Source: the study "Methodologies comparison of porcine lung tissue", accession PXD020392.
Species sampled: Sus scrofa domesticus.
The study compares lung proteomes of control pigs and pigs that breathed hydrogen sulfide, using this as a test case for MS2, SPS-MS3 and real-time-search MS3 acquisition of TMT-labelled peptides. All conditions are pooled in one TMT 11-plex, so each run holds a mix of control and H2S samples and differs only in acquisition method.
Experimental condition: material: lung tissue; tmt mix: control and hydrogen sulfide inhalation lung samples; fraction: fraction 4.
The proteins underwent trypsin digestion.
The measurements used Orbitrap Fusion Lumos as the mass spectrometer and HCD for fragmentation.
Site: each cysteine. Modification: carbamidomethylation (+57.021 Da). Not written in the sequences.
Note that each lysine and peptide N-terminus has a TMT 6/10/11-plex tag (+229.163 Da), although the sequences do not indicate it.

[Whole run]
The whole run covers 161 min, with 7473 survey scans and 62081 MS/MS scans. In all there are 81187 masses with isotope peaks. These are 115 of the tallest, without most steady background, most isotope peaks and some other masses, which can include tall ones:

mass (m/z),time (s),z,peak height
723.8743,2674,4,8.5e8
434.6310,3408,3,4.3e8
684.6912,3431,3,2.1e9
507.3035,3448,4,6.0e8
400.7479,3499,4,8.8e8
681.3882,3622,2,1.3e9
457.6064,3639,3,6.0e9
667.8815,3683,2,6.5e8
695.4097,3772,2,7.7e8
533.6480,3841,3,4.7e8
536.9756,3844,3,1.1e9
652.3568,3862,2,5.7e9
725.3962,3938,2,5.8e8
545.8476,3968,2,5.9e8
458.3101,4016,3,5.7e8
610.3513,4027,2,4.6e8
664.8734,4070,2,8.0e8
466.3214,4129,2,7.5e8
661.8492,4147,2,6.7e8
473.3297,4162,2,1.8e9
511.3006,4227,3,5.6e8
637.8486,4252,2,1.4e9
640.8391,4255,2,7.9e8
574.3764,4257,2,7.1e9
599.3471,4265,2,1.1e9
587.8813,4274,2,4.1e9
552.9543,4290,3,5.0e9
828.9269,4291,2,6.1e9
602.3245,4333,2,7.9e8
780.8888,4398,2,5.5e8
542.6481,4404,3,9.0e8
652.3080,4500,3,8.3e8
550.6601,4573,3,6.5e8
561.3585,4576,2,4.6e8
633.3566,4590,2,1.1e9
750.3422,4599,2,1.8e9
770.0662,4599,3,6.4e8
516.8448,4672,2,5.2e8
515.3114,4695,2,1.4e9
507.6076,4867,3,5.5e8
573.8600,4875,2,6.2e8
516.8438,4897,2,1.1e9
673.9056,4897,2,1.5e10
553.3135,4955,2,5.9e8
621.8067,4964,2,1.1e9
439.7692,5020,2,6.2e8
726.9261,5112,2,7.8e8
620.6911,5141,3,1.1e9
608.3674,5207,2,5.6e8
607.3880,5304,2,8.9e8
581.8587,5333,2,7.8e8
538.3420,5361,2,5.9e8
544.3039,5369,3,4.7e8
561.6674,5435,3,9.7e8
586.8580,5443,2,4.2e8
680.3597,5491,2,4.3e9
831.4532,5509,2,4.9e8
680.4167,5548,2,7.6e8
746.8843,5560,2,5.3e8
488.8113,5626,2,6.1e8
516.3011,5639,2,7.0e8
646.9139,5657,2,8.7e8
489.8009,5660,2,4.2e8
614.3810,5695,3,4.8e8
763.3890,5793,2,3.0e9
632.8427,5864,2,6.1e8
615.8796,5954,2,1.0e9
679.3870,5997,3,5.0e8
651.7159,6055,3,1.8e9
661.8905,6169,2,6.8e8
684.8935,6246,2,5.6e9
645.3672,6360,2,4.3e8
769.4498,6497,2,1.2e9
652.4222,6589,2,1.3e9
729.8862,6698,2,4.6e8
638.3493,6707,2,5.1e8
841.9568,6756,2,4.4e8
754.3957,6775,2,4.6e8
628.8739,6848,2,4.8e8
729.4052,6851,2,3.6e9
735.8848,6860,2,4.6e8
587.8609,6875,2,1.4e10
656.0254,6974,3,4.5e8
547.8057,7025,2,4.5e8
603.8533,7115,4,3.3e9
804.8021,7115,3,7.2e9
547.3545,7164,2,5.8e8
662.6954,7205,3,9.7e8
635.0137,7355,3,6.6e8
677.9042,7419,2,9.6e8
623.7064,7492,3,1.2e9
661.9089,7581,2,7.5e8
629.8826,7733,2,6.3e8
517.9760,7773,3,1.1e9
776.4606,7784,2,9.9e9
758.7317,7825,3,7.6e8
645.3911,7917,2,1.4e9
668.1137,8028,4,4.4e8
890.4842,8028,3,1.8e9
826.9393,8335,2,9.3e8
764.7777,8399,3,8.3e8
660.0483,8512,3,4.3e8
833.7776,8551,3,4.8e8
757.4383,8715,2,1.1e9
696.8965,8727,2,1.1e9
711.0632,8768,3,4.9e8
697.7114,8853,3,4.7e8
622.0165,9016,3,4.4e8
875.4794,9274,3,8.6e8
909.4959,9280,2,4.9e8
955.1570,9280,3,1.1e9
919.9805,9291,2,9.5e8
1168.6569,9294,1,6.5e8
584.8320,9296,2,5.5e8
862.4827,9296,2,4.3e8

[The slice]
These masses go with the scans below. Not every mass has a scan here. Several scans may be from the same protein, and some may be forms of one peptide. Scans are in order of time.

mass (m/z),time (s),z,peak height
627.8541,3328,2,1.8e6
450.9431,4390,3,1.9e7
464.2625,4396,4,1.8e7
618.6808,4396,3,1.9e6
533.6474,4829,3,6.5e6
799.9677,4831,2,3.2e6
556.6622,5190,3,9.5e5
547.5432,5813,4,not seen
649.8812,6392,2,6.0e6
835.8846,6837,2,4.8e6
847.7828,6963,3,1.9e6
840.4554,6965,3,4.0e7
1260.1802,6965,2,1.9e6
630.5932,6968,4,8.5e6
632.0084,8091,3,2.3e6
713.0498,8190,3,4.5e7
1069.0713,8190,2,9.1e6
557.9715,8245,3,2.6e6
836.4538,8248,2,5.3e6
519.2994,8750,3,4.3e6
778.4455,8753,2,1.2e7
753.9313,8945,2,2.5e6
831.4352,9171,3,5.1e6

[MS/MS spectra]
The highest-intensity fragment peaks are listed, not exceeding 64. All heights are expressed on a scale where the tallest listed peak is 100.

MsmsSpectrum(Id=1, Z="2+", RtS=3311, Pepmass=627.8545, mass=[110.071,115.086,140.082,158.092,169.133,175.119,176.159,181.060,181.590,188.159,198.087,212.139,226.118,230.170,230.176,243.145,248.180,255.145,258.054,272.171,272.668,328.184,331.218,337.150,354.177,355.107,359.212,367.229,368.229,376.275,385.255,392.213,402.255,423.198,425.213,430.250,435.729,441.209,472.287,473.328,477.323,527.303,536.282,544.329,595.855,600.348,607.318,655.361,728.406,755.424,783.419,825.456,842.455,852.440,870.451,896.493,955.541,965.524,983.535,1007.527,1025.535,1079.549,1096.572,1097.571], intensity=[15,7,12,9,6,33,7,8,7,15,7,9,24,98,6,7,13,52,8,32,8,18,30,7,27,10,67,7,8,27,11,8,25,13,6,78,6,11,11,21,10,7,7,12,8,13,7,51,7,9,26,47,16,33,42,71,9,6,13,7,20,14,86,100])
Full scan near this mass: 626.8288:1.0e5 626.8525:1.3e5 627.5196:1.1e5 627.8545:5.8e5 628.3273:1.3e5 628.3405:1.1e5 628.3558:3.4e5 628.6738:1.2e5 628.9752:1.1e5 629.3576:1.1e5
Candidates, best first:
* EAPQQSLPR (confidence 0.99)
Interpreted peaks: {"158.092": "y1-NH3", "175.119": "y1", "226.118": "int PQ", "230.170": "tag ion", "255.145": "y2-NH3", "272.171": "y2", "331.218": "a1", "354.177": "int PQQ", "359.212": "b1", "368.229": "y3-NH3", "385.255": "y3", "402.255": "a2", "425.213": "int APQQ", "430.250": "b2", "441.209": "int PQQS", "472.287": "y4", "527.303": "b3", "600.348": "y5", "655.361": "b4", "728.406": "y6", "755.424": "a5", "783.419": "b5", "825.456": "y7", "842.455": "a6", "852.440": "b6-H2O", "870.451": "b6", "896.493": "y8", "955.541": "a7", "965.524": "b7-H2O", "983.535": "b7"}

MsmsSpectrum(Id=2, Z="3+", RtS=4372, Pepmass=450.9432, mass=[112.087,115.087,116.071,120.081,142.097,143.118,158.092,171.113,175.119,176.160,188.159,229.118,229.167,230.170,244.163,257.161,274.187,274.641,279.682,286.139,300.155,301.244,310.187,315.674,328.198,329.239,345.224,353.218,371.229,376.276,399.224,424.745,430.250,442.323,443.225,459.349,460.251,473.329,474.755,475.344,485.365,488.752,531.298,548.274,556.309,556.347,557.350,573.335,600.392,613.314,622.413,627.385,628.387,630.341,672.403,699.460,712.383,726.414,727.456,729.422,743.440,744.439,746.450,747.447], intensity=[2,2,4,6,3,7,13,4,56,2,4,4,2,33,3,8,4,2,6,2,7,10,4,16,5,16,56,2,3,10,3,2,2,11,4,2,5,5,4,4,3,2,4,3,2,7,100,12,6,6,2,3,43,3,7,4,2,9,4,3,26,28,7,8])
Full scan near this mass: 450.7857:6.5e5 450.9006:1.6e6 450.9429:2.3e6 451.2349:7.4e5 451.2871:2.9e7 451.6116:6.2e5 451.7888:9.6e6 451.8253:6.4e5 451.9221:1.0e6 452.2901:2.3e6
Candidates, best first:
* REDVFVK (confidence 0.90)
Interpreted peaks: {"112.087": "immonium R-NH3", "120.081": "immonium F", "230.170": "tag ion", "315.674": "b3²⁺", "376.276": "y1", "475.344": "y2", "613.314": "b3-NH3", "622.413": "y3", "630.341": "b3", "712.383": "b4-NH3"}

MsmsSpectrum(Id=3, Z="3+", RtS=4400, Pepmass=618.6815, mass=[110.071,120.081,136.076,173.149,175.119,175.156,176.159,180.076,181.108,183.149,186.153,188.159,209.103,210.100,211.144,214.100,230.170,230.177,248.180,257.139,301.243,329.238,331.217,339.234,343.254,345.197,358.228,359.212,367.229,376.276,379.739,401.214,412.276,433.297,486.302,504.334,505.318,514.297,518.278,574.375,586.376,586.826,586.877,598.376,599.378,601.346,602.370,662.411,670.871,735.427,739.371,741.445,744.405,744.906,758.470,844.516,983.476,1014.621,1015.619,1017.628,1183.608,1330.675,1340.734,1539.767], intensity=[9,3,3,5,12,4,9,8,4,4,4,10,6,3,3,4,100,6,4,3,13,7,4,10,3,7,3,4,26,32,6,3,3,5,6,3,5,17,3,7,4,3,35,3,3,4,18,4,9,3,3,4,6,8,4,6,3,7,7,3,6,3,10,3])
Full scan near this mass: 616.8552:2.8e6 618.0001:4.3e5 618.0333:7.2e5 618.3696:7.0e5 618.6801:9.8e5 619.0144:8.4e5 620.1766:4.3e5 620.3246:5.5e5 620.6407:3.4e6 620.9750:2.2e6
Candidates, best first:
* HFPLEQDRPEK (confidence 0.99)
Interpreted peaks: {"110.071": "immonium H", "120.081": "immonium F", "230.170": "tag ion", "339.234": "a1", "367.229": "b1", "376.276": "y1", "379.739": "y4²⁺", "486.302": "a2", "505.318": "y2", "514.297": "b2", "602.370": "y3", "670.871": "y9²⁺", "739.371": "int PLEQDR", "741.445": "y4-NH3", "744.405": "y10²⁺", "744.906": "y10²⁺+i", "758.470": "y4", "1340.734": "y9"}

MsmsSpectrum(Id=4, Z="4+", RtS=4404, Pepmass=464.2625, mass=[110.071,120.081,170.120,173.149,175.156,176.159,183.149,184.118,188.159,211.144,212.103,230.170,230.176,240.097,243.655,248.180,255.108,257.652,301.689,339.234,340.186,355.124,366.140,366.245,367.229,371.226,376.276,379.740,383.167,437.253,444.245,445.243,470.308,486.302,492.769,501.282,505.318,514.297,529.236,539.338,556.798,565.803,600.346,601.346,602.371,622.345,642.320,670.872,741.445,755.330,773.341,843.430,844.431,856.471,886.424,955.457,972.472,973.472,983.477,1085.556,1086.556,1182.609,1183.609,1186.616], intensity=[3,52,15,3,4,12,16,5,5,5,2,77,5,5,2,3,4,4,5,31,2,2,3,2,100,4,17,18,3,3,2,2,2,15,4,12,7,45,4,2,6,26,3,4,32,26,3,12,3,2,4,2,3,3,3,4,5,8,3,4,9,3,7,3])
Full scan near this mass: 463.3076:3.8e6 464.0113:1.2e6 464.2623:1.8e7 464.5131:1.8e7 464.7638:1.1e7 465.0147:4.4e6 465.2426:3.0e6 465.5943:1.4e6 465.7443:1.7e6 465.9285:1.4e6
The same neutral mass as scan 3, at another charge and at about the same time. Shared peaks include that scan's b1, b2, y1, y2, y3, y4²⁺ and y9²⁺.
Candidates, best first:
* HFPLEQDRPEK (confidence 0.99)
Interpreted peaks: {"110.071": "immonium H", "120.081": "immonium F", "183.149": "int PL-CO", "184.118": "b1²⁺", "211.144": "int PL", "230.170": "tag ion", "257.652": "b2²⁺", "301.689": "y3²⁺", "339.234": "a1", "340.186": "int PLE", "367.229": "b1", "371.226": "y4-NH3²⁺", "376.276": "y1", "379.740": "y4²⁺", "437.253": "y5²⁺", "486.302": "a2", "492.769": "y6-NH3²⁺", "501.282": "y6²⁺", "505.318": "y2", "514.297": "b2", "529.236": "int EQDR", "556.798": "y7-H2O²⁺", "565.803": "y7²⁺", "602.371": "y3", "622.345": "y8²⁺", "670.872": "y9²⁺", "741.445": "y4-NH3", "856.471": "y5-NH3"}

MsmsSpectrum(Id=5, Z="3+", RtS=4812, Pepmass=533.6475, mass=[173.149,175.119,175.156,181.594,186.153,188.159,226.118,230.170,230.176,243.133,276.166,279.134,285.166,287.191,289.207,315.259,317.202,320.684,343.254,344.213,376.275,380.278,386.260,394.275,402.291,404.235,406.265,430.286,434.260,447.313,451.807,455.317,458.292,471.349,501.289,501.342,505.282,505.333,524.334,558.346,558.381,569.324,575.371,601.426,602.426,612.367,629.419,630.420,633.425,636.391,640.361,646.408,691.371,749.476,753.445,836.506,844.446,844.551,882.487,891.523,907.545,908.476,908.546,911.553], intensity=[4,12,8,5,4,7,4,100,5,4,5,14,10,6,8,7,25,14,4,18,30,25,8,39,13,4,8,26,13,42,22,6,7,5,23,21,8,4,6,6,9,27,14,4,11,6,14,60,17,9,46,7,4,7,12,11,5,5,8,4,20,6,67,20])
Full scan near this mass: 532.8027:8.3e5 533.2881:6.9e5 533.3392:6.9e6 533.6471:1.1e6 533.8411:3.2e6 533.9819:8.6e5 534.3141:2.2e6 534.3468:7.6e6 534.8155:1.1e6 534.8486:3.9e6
Candidates, best first:
* NPQALEAAQAK (confidence 0.99)
Interpreted peaks: {"230.170": "tag ion", "344.213": "b1", "376.275": "y1", "430.286": "y2-NH3", "447.313": "y2", "558.346": "y3-NH3", "569.324": "b3", "575.371": "y3", "612.367": "a4", "640.361": "b4", "646.408": "y4", "753.445": "b5", "882.487": "b6"}

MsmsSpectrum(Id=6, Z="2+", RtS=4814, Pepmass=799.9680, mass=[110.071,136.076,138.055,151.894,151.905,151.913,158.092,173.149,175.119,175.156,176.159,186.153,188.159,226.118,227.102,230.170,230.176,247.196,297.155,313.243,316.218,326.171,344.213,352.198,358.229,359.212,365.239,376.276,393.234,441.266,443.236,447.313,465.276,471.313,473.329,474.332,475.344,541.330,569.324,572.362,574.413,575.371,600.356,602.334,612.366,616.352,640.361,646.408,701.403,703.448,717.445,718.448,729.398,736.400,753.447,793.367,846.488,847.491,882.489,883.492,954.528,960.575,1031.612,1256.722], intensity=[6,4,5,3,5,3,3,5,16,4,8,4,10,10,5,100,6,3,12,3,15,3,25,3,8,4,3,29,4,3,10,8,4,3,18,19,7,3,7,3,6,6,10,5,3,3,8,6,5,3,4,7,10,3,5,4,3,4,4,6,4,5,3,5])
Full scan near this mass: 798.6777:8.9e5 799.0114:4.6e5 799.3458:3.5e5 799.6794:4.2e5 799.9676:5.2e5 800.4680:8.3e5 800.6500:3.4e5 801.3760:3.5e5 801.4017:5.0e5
Same neutral mass as scan 5, at another charge and at about the same time. Shared peaks include that scan's b3, b4, b5, b6, y1, y2, y3 and y4.
Candidates, best first:
* NPQALEAAQAK (confidence 0.99)
Interpreted peaks: {"230.170": "tag ion", "297.155": "int PQA", "316.218": "a1", "344.213": "b1", "376.276": "y1", "441.266": "b2", "447.313": "y2", "541.330": "a3", "569.324": "b3", "575.371": "y3", "612.366": "a4", "640.361": "b4", "646.408": "y4", "717.445": "y5", "753.447": "b5", "846.488": "y6", "882.489": "b6"}

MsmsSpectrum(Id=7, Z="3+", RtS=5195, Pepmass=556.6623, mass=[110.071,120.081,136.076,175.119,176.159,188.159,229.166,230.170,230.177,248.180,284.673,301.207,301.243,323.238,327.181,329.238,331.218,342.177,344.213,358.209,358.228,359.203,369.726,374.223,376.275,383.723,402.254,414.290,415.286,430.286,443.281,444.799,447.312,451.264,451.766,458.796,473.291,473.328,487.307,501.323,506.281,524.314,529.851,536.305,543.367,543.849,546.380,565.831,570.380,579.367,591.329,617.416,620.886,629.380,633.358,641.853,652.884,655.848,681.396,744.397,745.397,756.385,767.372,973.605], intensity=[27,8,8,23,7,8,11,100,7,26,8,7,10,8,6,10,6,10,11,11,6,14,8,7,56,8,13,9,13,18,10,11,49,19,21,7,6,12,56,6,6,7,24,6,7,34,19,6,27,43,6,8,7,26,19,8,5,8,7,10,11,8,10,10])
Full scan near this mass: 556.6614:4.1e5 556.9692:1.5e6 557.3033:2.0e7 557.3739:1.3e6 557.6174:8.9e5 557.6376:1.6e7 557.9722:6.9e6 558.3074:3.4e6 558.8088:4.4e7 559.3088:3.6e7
Candidates, best first:
* ALSQHLGVPCK (confidence 0.99)
Interpreted peaks: {"110.071": "immonium H", "230.170": "tag ion", "301.207": "b1", "376.275": "y1", "383.723": "b5²⁺", "414.290": "b2", "451.766": "y6²⁺", "473.328": "a3", "501.323": "b3", "536.305": "y2", "629.380": "b4", "633.358": "y3"}

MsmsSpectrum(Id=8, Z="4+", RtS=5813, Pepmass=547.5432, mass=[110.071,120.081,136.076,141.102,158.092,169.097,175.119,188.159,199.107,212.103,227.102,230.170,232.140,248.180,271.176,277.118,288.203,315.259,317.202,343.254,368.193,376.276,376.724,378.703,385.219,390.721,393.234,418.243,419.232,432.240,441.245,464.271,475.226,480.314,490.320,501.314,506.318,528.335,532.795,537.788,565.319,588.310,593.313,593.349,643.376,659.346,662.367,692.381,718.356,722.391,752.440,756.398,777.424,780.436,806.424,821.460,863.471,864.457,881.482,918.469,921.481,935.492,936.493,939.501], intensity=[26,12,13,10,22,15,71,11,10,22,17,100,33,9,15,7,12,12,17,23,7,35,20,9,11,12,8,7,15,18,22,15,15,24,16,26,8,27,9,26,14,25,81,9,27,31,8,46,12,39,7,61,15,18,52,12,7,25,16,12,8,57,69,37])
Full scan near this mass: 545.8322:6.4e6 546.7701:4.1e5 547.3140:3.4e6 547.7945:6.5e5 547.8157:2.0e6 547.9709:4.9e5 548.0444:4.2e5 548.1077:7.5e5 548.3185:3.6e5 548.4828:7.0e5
Candidates, best first:
* LHYHTPNPEIPALQDGR (confidence 0.99)
Interpreted peaks: {"110.071": "immonium H", "136.076": "immonium Y", "158.092": "y1-NH3", "175.119": "y1", "230.170": "tag ion", "232.140": "y2", "315.259": "a1", "343.254": "b1", "378.703": "y7²⁺", "390.721": "b4²⁺", "432.240": "b5-H2O²⁺", "441.245": "b5²⁺", "475.226": "y4", "480.314": "b2", "537.788": "b7-H2O²⁺", "588.310": "y5", "643.376": "b3", "659.346": "y6", "752.440": "a4", "756.398": "y7", "780.436": "b4", "863.471": "b5-H2O", "881.482": "b5"}

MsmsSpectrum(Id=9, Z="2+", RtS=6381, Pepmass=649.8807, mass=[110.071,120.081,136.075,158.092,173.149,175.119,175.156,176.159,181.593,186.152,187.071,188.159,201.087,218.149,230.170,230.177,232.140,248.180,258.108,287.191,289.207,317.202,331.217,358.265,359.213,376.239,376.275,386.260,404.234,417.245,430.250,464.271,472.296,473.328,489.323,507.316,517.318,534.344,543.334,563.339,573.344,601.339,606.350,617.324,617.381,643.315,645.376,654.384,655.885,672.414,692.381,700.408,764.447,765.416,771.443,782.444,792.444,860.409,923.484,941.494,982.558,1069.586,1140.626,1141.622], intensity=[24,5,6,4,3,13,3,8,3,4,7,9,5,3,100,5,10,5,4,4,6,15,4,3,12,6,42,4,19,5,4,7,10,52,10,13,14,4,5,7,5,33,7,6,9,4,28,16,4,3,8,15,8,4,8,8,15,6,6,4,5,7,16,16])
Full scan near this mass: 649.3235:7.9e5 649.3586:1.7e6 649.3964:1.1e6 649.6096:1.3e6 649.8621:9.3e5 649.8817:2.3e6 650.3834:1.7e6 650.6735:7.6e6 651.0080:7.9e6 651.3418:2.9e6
Candidates, best first:
* SSLQFMK (confidence 0.99)
Interpreted peaks: {"120.081": "immonium F", "230.170": "tag ion", "289.207": "a1", "317.202": "b1", "358.265": "y1-H2O", "376.239": "a2", "376.275": "y1", "404.234": "b2", "489.323": "a3", "507.316": "y2", "517.318": "b3", "617.381": "a4", "645.376": "b4", "654.384": "y3", "764.447": "a5", "765.416": "y4-NH3", "782.444": "y4", "792.444": "b5", "923.484": "b6", "982.558": "y6"}

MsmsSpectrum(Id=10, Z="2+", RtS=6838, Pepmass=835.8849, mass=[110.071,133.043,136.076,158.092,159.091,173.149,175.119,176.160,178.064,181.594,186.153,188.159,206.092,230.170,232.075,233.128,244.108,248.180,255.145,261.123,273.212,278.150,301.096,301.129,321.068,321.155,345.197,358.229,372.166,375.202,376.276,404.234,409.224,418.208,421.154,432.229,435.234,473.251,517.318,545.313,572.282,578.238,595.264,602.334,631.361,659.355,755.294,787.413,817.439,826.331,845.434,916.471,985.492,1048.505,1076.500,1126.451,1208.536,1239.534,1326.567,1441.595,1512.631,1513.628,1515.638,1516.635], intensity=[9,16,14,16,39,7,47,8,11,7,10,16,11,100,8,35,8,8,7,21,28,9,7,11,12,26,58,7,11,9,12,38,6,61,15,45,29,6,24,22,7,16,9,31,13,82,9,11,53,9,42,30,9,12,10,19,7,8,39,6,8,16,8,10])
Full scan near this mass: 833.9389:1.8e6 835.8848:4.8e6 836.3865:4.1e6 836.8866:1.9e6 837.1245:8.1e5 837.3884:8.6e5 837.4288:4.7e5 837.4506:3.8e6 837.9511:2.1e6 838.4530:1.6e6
Candidates, best first:
* DSLGGWACCPYR (confidence 0.99)
Interpreted peaks: {"133.043": "immonium C(cam)", "136.076": "immonium Y", "158.092": "y1-NH3", "159.091": "immonium W", "175.119": "y1", "230.170": "tag ion", "232.075": "int AC", "233.128": "int PY-CO", "244.108": "int GW", "261.123": "int PY", "301.129": "int GGW", "321.068": "int CC", "321.155": "y2-NH3", "345.197": "b1", "372.166": "int GGWA", "404.234": "a2", "418.208": "y3-NH3", "421.154": "int CPY", "432.229": "b2", "435.234": "y3", "517.318": "a3", "545.313": "b3", "578.238": "y4-NH3", "595.264": "y4", "602.334": "b4", "631.361": "a5", "659.355": "b5", "755.294": "y5", "817.439": "a6", "826.331": "y6", "845.434": "b6", "916.471": "b7", "1048.505": "a8", "1076.500": "b8", "1126.451": "y9", "1239.534": "y10", "1326.567": "y11"}

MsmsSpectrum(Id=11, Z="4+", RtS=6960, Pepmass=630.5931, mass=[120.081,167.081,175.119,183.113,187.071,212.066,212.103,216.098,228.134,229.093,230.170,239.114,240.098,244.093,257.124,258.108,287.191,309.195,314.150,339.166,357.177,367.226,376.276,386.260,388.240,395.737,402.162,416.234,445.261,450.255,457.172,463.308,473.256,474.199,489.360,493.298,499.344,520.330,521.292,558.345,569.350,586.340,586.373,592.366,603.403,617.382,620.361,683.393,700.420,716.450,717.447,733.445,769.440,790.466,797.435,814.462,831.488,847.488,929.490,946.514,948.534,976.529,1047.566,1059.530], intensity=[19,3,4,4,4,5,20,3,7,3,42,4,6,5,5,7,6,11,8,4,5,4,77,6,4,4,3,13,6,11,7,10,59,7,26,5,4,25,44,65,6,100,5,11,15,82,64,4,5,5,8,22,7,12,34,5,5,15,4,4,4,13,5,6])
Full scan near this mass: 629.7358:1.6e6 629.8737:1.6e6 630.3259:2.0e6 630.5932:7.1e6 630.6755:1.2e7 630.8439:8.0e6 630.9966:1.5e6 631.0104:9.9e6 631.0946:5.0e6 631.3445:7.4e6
Candidates, best first:
* GYAVLGGEAGSQEVQQVPGSK (confidence 0.99)
Interpreted peaks: {"187.071": "int GE", "216.098": "int SQ", "228.134": "int VQ", "230.170": "tag ion", "240.098": "int QE-H2O", "244.093": "int GGE", "257.124": "int QQ", "258.108": "int QE", "287.191": "b1", "309.195": "y4²⁺", "339.166": "int QEV-H2O", "357.177": "int QEV", "376.276": "y1", "402.162": "int GSQE", "450.255": "b2", "463.308": "y2", "493.298": "a3", "520.330": "y3", "521.292": "b3", "592.366": "a4", "617.382": "y4", "620.361": "b4", "716.450": "y5", "733.445": "b5", "790.466": "b6", "847.488": "b7", "948.534": "a8", "976.529": "b8", "1047.566": "b9"}
Likely interfering peptide: GEGLPNFDNNNIK, 3+, precursor 630.67. Ions: b2 416.234, b3 473.256, y2 489.360, b4 586.340, y3 603.403, b5 683.393, y4 717.447, b6 797.435, y5 831.488, y6 946.514, b8 1059.530

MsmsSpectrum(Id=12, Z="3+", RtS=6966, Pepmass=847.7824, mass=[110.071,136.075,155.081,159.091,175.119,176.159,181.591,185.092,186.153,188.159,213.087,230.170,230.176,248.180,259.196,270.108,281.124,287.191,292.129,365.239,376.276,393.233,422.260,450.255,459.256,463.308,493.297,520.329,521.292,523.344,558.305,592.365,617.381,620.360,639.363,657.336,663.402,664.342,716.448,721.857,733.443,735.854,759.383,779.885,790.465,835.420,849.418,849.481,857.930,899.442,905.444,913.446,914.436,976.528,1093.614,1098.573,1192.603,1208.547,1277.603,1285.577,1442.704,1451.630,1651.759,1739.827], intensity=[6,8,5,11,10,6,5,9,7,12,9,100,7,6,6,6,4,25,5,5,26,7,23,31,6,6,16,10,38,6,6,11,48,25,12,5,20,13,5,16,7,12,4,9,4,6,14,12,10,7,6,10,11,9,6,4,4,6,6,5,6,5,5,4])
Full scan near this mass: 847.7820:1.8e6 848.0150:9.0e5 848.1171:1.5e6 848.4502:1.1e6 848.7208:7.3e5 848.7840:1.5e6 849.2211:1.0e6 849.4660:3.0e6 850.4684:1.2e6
Compared with scan 11, this peptide measures about 21.98 Da heavier. The peaks in common include scan 11's b5, b6, b8, y1, y2, y3, y4 and y5.
Candidates, best first:
* GYAVLGGEAGSQEVQQVPGSK, carrying a sodium ion in place of a proton (+21.982 Da) at an undetermined site (confidence 0.90)
Interpreted peaks: {"136.075": "immonium Y", "230.170": "tag ion", "259.196": "a1", "287.191": "b1", "376.276": "y1", "422.260": "a2", "450.255": "b2", "463.308": "y2", "493.297": "a3", "520.329": "y3", "521.292": "b3", "592.365": "a4", "617.381": "y4", "620.360": "b4", "716.448": "y5", "733.443": "b5", "790.465": "b6", "976.528": "b8"}

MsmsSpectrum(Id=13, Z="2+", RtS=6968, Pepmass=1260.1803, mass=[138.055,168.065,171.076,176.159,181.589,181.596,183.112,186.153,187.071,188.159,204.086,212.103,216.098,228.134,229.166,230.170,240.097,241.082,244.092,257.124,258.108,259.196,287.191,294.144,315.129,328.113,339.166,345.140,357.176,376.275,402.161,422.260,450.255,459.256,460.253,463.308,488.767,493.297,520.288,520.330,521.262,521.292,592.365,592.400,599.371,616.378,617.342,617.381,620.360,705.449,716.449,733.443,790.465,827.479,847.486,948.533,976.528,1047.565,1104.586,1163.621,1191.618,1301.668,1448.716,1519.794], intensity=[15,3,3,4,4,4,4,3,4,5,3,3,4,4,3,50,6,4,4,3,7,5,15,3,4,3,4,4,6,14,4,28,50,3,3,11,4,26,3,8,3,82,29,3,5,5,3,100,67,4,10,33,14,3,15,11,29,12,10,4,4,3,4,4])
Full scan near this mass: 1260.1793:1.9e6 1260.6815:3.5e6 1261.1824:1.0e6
The same neutral mass as scan 11, at another charge and at about the same time. Shared peaks include scan 11's b7, b8, b9, y1, y2, y3, y4 and y5.
Candidates, best first:
* GYAVLGGEAGSQEVQQVPGSK (confidence 0.99)
Interpreted peaks: {"187.071": "int GE", "216.098": "int SQ", "228.134": "int VQ", "230.170": "tag ion", "240.097": "int QE-H2O", "244.092": "int GGE", "257.124": "int QQ", "258.108": "int QE", "259.196": "a1", "287.191": "b1", "315.129": "int GGEA", "339.166": "int QEV-H2O", "345.140": "int SQE", "357.176": "int QEV", "376.275": "y1", "402.161": "int GSQE", "422.260": "a2", "450.255": "b2", "463.308": "y2", "493.297": "a3", "520.330": "y3", "521.292": "b3", "592.365": "a4", "599.371": "y4-H2O", "617.381": "y4", "620.360": "b4", "705.449": "a5", "716.449": "y5", "733.443": "b5", "790.465": "b6", "827.479": "y6-NH3", "847.486": "b7", "948.533": "a8", "976.528": "b8", "1047.565": "b9", "1104.586": "b10", "1163.621": "a11", "1191.618": "b11", "1301.668": "b12-H2O", "1448.716": "b13"}

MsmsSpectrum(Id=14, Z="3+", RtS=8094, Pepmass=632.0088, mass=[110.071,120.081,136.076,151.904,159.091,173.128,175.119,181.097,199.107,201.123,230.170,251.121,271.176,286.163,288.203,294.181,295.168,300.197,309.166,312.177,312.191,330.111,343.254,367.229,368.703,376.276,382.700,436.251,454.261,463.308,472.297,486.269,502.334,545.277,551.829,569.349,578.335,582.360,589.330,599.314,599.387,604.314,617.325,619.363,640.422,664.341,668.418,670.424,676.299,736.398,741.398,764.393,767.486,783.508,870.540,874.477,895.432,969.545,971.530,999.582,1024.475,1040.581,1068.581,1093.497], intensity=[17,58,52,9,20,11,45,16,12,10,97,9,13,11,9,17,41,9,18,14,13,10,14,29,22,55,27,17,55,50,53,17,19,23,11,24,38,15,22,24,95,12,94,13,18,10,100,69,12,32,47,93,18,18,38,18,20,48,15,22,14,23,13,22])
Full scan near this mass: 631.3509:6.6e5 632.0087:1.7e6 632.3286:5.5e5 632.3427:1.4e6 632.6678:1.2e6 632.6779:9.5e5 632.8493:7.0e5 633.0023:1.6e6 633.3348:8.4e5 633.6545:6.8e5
Candidates, best first:
* HSYFMESIAPTLLR (confidence 0.99)
Interpreted peaks: {"110.071": "immonium H", "120.081": "immonium F", "136.076": "immonium Y", "173.128": "int SI-CO", "175.119": "y1", "181.097": "int PT-H2O", "199.107": "int PT", "201.123": "int SI", "230.170": "tag ion", "271.176": "y2-NH3", "288.203": "y2", "294.181": "int PTL-H2O", "300.197": "y5²⁺", "309.166": "b3²⁺", "312.191": "int PTL", "367.229": "b1", "382.700": "b4²⁺", "436.251": "b2-H2O", "454.261": "b2", "502.334": "y4", "582.360": "y5-NH3", "589.330": "a3", "599.314": "b3-H2O", "599.387": "y5", "617.325": "b3", "670.424": "y6", "736.398": "a4", "764.393": "b4", "783.508": "y7", "870.540": "y8", "895.432": "b5", "999.582": "y9", "1024.475": "b6", "1093.497": "b7-H2O"}

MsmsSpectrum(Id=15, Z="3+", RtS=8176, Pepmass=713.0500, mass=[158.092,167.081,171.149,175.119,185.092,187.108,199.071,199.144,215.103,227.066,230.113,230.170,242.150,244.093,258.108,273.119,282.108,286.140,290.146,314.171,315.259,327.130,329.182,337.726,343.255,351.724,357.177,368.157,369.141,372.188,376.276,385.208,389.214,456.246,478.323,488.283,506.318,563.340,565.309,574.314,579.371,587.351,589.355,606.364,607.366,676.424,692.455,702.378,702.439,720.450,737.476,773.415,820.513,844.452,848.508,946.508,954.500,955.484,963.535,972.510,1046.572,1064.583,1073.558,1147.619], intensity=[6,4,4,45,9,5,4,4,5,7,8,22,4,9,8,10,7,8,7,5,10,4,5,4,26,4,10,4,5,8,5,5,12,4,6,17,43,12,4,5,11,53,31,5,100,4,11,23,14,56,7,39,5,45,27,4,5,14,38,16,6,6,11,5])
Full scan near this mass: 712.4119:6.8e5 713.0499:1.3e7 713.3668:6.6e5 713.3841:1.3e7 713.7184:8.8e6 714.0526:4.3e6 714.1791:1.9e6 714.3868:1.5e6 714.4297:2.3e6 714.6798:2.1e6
Candidates, best first:
* LYTLQDTTQAADVVVDR (confidence 0.99)
Interpreted peaks: {"158.092": "y1-NH3", "171.149": "int VV-CO", "175.119": "y1", "187.108": "int DV-CO", "199.144": "int VV", "215.103": "int DV", "230.113": "int TQ", "230.170": "tag ion", "242.150": "int LQ", "244.093": "int QD", "258.108": "int AAD", "273.119": "y2-NH3", "286.140": "int ADV", "290.146": "y2", "314.171": "int DVV", "315.259": "a1", "343.255": "b1", "357.177": "int LQD", "372.188": "y3-NH3", "385.208": "int ADVV", "389.214": "y3", "478.323": "a2", "488.283": "y4", "506.318": "b2", "579.371": "a3", "587.351": "y5", "589.355": "b3-H2O", "607.366": "b3", "692.455": "a4", "702.378": "y6", "702.439": "b4-H2O", "720.450": "b4", "773.415": "y7", "820.513": "a5", "844.452": "y8", "848.508": "b5", "946.508": "b6-NH3", "954.500": "y9-H2O", "955.484": "y9-NH3", "963.535": "b6", "972.510": "y9", "1046.572": "b7-H2O", "1064.583": "b7", "1073.558": "y10", "1147.619": "b8-H2O"}

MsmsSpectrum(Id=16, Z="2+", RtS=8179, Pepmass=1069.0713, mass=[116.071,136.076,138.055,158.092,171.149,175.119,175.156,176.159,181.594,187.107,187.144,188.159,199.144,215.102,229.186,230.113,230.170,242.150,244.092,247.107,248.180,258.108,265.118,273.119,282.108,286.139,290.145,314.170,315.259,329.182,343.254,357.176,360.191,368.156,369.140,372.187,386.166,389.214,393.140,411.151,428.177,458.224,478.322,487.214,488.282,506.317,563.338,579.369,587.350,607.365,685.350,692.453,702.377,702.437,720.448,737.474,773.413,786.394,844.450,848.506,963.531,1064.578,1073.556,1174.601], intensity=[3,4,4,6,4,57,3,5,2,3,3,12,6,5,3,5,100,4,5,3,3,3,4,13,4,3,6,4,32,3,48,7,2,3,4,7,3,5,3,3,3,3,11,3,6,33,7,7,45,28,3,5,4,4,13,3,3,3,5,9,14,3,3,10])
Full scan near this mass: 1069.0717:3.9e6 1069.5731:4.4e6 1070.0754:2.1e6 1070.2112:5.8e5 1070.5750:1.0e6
Same neutral mass as scan 15, at another charge and at about the same time. Recurring here: that scan's y2, y3, y4, y5, y6, y7, y8 and y10.
Candidates, best first:
* LYTLQDTTQAADVVVDR (confidence 0.99)
Interpreted peaks: {"136.076": "immonium Y", "158.092": "y1-NH3", "171.149": "int VV-CO", "175.119": "y1", "187.107": "int DV-CO", "199.144": "int VV", "215.102": "int DV", "230.113": "int TQ", "230.170": "tag ion", "242.150": "int LQ", "244.092": "int QD", "247.107": "int YT-H2O", "258.108": "int AAD", "265.118": "int YT", "273.119": "y2-NH3", "286.139": "int ADV", "290.145": "y2", "314.170": "int DVV", "315.259": "a1", "343.254": "b1", "357.176": "int LQD", "372.187": "y3-NH3", "386.166": "int QAAD", "389.214": "y3", "458.224": "int TLQD", "478.322": "a2", "488.282": "y4", "506.317": "b2", "579.369": "a3", "587.350": "y5", "607.365": "b3", "685.350": "y6-NH3", "692.453": "a4", "702.377": "y6", "702.437": "b4-H2O", "720.448": "b4", "773.413": "y7", "844.450": "y8", "848.506": "b5", "963.531": "b6", "1064.578": "b7", "1073.556": "y10", "1174.601": "y11"}

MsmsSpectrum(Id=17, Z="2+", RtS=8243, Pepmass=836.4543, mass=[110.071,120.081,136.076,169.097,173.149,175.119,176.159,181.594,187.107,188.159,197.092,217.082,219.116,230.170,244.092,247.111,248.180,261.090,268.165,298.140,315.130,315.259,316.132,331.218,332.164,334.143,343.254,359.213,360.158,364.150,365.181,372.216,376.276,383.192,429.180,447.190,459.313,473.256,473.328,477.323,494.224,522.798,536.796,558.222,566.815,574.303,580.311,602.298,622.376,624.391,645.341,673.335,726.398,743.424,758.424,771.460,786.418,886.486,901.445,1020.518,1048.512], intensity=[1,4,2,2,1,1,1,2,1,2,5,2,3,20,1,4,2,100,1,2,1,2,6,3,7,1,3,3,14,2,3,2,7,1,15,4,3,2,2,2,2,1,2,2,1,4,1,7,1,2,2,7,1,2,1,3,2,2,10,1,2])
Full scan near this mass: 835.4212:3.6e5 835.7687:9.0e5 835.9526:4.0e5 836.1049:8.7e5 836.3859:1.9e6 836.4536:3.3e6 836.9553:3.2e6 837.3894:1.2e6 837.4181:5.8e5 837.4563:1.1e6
Candidates, best first:
* ENEAIDFFTK (confidence 0.99)
Interpreted peaks: {"120.081": "immonium F", "230.170": "tag ion", "315.130": "int NEA", "331.218": "a1", "359.213": "b1", "376.276": "y1", "459.313": "y2-H2O", "473.256": "b2", "477.323": "y2", "574.303": "a3", "602.298": "b3", "624.391": "y3", "645.341": "a4", "673.335": "b4", "758.424": "a5", "771.460": "y4", "786.418": "b5", "886.486": "y5", "901.445": "b6", "1020.518": "a7", "1048.512": "b7"}

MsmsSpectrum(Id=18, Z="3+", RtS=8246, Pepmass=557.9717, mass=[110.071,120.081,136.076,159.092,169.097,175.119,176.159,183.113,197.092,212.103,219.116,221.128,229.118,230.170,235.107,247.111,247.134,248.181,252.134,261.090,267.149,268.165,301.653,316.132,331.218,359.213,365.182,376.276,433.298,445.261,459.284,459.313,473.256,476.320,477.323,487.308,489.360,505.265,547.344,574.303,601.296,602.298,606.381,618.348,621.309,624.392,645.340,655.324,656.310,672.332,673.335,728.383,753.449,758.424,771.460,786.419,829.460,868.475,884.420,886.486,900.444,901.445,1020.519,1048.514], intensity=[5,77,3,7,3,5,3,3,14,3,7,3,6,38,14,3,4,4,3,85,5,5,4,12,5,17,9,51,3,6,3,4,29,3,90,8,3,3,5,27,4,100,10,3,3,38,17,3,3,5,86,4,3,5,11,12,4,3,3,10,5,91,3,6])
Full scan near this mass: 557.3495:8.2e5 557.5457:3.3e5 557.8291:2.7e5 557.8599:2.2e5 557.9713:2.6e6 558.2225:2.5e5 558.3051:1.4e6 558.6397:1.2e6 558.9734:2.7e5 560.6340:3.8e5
The same neutral mass as scan 17, in a different charge state and at about the same time. Recurring here: that scan's b5, b6, b7, y1, y2, y3, y4 and y5.
Candidates, best first:
* ENEAIDFFTK (confidence 0.99)
Interpreted peaks: {"120.081": "immonium F", "229.118": "int ID", "230.170": "tag ion", "331.218": "a1", "359.213": "b1", "376.276": "y1", "445.261": "a2", "459.313": "y2-H2O", "473.256": "b2", "477.323": "y2", "574.303": "a3", "602.298": "b3", "606.381": "y3-H2O", "624.392": "y3", "645.340": "a4", "655.324": "b4-H2O", "656.310": "b4-NH3", "673.335": "b4", "753.449": "y4-H2O", "758.424": "a5", "771.460": "y4", "786.419": "b5", "868.475": "y5-H2O", "884.420": "b6-NH3", "886.486": "y5", "901.445": "b6", "1020.519": "a7", "1048.514": "b7"}

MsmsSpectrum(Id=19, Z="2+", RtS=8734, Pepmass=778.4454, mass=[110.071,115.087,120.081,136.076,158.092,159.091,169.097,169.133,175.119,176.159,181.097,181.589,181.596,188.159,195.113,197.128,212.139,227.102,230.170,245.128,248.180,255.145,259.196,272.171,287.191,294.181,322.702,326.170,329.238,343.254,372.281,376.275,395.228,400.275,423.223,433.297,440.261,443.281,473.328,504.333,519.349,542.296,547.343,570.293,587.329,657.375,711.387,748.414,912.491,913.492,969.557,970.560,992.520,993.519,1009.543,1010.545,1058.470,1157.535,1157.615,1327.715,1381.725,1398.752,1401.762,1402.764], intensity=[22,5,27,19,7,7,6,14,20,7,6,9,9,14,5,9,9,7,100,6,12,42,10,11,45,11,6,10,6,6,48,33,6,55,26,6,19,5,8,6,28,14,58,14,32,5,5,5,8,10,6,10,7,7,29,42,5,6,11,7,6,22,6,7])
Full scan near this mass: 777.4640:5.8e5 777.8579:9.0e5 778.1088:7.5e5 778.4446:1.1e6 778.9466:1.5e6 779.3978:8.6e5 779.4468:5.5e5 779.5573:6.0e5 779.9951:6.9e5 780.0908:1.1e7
Candidates, best first:
* GLFPPVEFPAPR (confidence 0.99)
Interpreted peaks: {"120.081": "immonium F", "158.092": "y1-NH3", "169.097": "int PA", "169.133": "int PV-CO", "175.119": "y1", "195.113": "int PP", "197.128": "int PV", "230.170": "tag ion", "245.128": "int FP", "255.145": "y2-NH3", "259.196": "a1", "272.171": "y2", "287.191": "b1", "294.181": "int PPV", "326.170": "int PVE", "372.281": "a2", "400.275": "b2", "423.223": "int PPVE", "440.261": "y4", "519.349": "a3", "547.343": "b3", "570.293": "int PPVEF", "587.329": "y5", "912.491": "y8", "969.557": "b7", "992.520": "y9-NH3", "993.519": "y9-NH3+i", "1009.543": "y9"}

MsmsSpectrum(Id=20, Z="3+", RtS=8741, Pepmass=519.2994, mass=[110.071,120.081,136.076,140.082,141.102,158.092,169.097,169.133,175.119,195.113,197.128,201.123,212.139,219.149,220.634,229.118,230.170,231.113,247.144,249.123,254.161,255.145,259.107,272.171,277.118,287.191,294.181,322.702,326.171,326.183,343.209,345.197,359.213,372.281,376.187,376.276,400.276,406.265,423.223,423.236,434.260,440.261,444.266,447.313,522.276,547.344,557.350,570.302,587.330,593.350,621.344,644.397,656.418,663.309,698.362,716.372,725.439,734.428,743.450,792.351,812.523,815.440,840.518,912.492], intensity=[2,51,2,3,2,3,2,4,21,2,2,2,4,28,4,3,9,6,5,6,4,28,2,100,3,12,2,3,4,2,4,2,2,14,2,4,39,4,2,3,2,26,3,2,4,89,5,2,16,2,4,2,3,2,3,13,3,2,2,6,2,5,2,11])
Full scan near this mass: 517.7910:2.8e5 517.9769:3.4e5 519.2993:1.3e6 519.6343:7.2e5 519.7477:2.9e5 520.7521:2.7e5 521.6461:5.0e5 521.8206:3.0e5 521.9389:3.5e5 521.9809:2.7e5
The same neutral mass as scan 19, at another charge and at about the same time. Shared peaks include scan 19's b1, b2, b3, y1, y2, y4, y5 and y8.
Candidates, best first:
* GLFPPVEFPAPR (confidence 0.99)
Interpreted peaks: {"120.081": "immonium F", "141.102": "int PA-CO", "158.092": "y1-NH3", "169.097": "int PA", "169.133": "int PV-CO", "175.119": "y1", "195.113": "int PP", "197.128": "int PV", "201.123": "int VE-CO", "220.634": "y4²⁺", "229.118": "int VE", "230.170": "tag ion", "249.123": "int EF-CO", "254.161": "y2-H2O", "255.145": "y2-NH3", "259.107": "int EF-H2O", "272.171": "y2", "277.118": "int EF", "287.191": "b1", "294.181": "int PPV", "326.171": "int PVE", "326.183": "y3-NH3", "343.209": "y3", "372.281": "a2", "376.187": "int VEF", "400.276": "b2", "423.223": "int PPVE", "423.236": "y4-NH3", "440.261": "y4", "547.344": "b3", "570.302": "y5-NH3", "587.330": "y5", "644.397": "b4", "698.362": "y6-H2O", "716.372": "y6", "812.523": "a6", "815.440": "y7", "840.518": "b6", "912.492": "y8"}

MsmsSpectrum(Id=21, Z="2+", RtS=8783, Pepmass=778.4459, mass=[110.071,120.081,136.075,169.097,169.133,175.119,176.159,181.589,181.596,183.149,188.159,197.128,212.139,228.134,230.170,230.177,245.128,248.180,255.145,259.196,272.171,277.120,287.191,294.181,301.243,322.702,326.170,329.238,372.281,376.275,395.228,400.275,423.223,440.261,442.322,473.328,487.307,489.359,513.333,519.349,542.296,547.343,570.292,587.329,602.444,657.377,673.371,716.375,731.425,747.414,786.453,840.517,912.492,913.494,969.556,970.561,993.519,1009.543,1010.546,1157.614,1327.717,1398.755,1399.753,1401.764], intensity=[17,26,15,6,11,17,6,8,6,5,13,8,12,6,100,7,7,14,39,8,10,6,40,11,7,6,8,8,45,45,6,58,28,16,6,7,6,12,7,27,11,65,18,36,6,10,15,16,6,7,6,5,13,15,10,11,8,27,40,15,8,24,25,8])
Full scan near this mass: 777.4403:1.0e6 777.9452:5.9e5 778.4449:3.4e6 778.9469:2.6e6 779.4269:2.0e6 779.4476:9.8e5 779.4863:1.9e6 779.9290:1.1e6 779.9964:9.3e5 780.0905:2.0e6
Same neutral mass as scan 20, at another charge. Shared peaks include scan 20's b3, b6, y1, y2, y4, y5, y6 and y8.
Candidates, best first:
* GLFPPVEFPAPR (confidence 0.99)
Interpreted peaks: {"120.081": "immonium F", "169.097": "int PA", "169.133": "int PV-CO", "175.119": "y1", "197.128": "int PV", "230.170": "tag ion", "245.128": "int FP", "255.145": "y2-NH3", "259.196": "a1", "272.171": "y2", "277.120": "int EF", "287.191": "b1", "294.181": "int PPV", "326.170": "int PVE", "372.281": "a2", "400.275": "b2", "423.223": "int PPVE", "440.261": "y4", "519.349": "a3", "547.343": "b3", "570.292": "int PPVEF", "587.329": "y5", "716.375": "y6", "840.517": "b6", "912.492": "y8", "969.556": "b7", "970.561": "b7+i", "1009.543": "y9"}

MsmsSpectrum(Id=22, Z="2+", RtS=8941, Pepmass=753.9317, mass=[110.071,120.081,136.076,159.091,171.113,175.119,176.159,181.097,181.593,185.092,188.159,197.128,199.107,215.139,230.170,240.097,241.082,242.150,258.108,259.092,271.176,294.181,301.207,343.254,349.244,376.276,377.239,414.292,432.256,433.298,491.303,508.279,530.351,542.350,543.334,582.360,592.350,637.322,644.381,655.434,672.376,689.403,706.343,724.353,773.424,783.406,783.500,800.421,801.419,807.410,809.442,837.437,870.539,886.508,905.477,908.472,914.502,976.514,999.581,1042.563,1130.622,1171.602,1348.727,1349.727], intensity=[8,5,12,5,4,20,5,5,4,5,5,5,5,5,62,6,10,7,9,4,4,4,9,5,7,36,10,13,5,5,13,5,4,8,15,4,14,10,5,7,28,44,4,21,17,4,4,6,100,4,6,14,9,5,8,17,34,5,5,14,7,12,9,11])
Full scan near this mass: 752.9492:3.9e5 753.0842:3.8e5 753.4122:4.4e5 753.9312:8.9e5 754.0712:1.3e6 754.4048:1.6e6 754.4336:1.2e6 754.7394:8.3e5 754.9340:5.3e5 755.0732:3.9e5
Against scan 14, this peptide measures about 387.16 Da lighter. Recurring here: that scan's y1, y7, y8 and y9. Shifted by that mass: scan 14's b4 to 377.239 (b1 here), b5 to 508.279 (b2 here), b6 to 637.322 (b3 here).
Candidates, best first:
* FMESIAPTLLR (confidence 0.99)
Interpreted peaks: {"120.081": "immonium F", "175.119": "y1", "230.170": "tag ion", "271.176": "y2-NH3", "349.244": "a1", "377.239": "b1", "508.279": "b2", "582.360": "y5-NH3", "637.322": "b3", "706.343": "b4-H2O", "724.353": "b4", "783.500": "y7", "809.442": "a5", "837.437": "b5", "870.539": "y8", "908.472": "b6", "999.581": "y9", "1130.622": "y10"}

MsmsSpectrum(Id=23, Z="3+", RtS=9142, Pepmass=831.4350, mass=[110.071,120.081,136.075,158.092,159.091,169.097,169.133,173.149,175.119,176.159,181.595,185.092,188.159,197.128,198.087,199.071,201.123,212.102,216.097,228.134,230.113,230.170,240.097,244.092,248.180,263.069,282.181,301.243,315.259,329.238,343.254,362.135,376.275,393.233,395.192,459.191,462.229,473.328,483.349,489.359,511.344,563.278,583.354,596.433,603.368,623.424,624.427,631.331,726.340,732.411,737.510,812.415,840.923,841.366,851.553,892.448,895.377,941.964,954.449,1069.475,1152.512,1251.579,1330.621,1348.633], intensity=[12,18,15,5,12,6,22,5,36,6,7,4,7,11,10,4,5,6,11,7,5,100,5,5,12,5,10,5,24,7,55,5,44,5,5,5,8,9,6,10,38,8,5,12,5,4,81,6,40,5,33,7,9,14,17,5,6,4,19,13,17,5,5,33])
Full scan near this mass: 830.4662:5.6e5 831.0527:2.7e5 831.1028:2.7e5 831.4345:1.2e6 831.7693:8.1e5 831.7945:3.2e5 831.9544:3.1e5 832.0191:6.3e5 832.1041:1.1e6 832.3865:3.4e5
Candidates, best first:
* IPALLNTQPVM[Oxidation]DLDYTATDR (confidence 0.99)
Interpreted peaks: {"136.075": "immonium Y", "158.092": "y1-NH3", "169.097": "int PA", "169.133": "int PV-CO", "175.119": "y1", "197.128": "int PV", "198.087": "int NT-H2O", "212.102": "int TQ-H2O", "216.097": "int NT", "228.134": "int LN", "230.113": "int TQ", "230.170": "tag ion", "263.069": "int M[Oxidation]D", "282.181": "int PAL", "315.259": "a1", "343.254": "b1", "362.135": "int VM[Oxidation]D", "459.191": "int PVM[Oxidation]D", "462.229": "y4", "483.349": "a3", "511.344": "b3", "563.278": "y5", "596.433": "a4", "624.427": "b4", "726.340": "y6", "737.510": "b5", "841.366": "y7", "851.553": "b6", "954.449": "y8", "1069.475": "y9", "1152.512": "y10-CH4SO", "1251.579": "y11-CH4SO", "1348.633": "y12-CH4SO"}

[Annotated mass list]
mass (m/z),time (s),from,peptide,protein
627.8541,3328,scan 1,EAPQQSLPR,Fatty acid synthase (A0A4X1U8L3)
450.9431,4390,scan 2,REDVFVK,Fatty acid synthase (A0A4X1U8L3)
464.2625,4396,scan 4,HFPLEQDRPEK,Fatty acid synthase (A0A4X1U8L3)
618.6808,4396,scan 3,HFPLEQDRPEK,Fatty acid synthase (A0A4X1U8L3)
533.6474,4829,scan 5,NPQALEAAQAK,Fatty acid synthase (A0A4X1U8L3)
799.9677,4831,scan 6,NPQALEAAQAK,Fatty acid synthase (A0A4X1U8L3)
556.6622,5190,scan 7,ALSQHLGVPCK,Granulin (A0A8D1EKT2)
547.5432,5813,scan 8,LHYHTPNPEIPALQDGR,Fatty acid synthase (A0A4X1U8L3)
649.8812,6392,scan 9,SSLQFMK,Fatty acid synthase (A0A4X1U8L3)
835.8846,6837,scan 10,DSLGGWACCPYR,Granulin (A0A8D1EKT2)
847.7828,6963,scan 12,GYAVLGGEAGSQEVQQVPGSK + a sodium ion in place of a proton (+21.982 Da) (site open),Fatty acid synthase (A0A4X1U8L3)
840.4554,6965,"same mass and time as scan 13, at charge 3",GYAVLGGEAGSQEVQQVPGSK,Fatty acid synthase (A0A4X1U8L3)
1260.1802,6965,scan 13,GYAVLGGEAGSQEVQQVPGSK,Fatty acid synthase (A0A4X1U8L3)
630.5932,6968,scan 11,GYAVLGGEAGSQEVQQVPGSK,Fatty acid synthase (A0A4X1U8L3)
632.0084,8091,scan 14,HSYFMESIAPTLLR,Fatty acid synthase (A0A4X1U8L3)
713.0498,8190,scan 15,LYTLQDTTQAADVVVDR,Fatty acid synthase (A0A4X1U8L3)
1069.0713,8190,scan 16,LYTLQDTTQAADVVVDR,Fatty acid synthase (A0A4X1U8L3)
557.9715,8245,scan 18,ENEAIDFFTK,Granulin (A0A8D1EKT2)
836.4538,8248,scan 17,ENEAIDFFTK,Granulin (A0A8D1EKT2)
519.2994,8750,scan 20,GLFPPVEFPAPR,Fatty acid synthase (A0A4X1U8L3)
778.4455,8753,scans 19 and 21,GLFPPVEFPAPR,Fatty acid synthase (A0A4X1U8L3)
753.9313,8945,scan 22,FMESIAPTLLR,Fatty acid synthase (A0A4X1U8L3)
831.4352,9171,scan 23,IPALLNTQPVM[Oxidation]DLDYTATDR,Fatty acid synthase (A0A4X1U8L3)

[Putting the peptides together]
- Scans 1, 2, 3, 4, 5, 6, 8, 9, 11, 12, 13, 14, 15, 16, 19, 20, 21, 22 and 23: 12 peptides of Fatty acid synthase (A0A4X1U8L3). These scans cover residues 196-202, 357-373, 469-489, 695-701, 711-724, 842-853, 1096-1112, 1202-1210, 1286-1316 and 1544-1554 of its 2540 residues.
- Scans 7, 10, 17 and 18: 3 peptides of Granulin (A0A8D1EKT2). These scans cover residues 125-135, 331-340 and 636-647 of its 728 residues.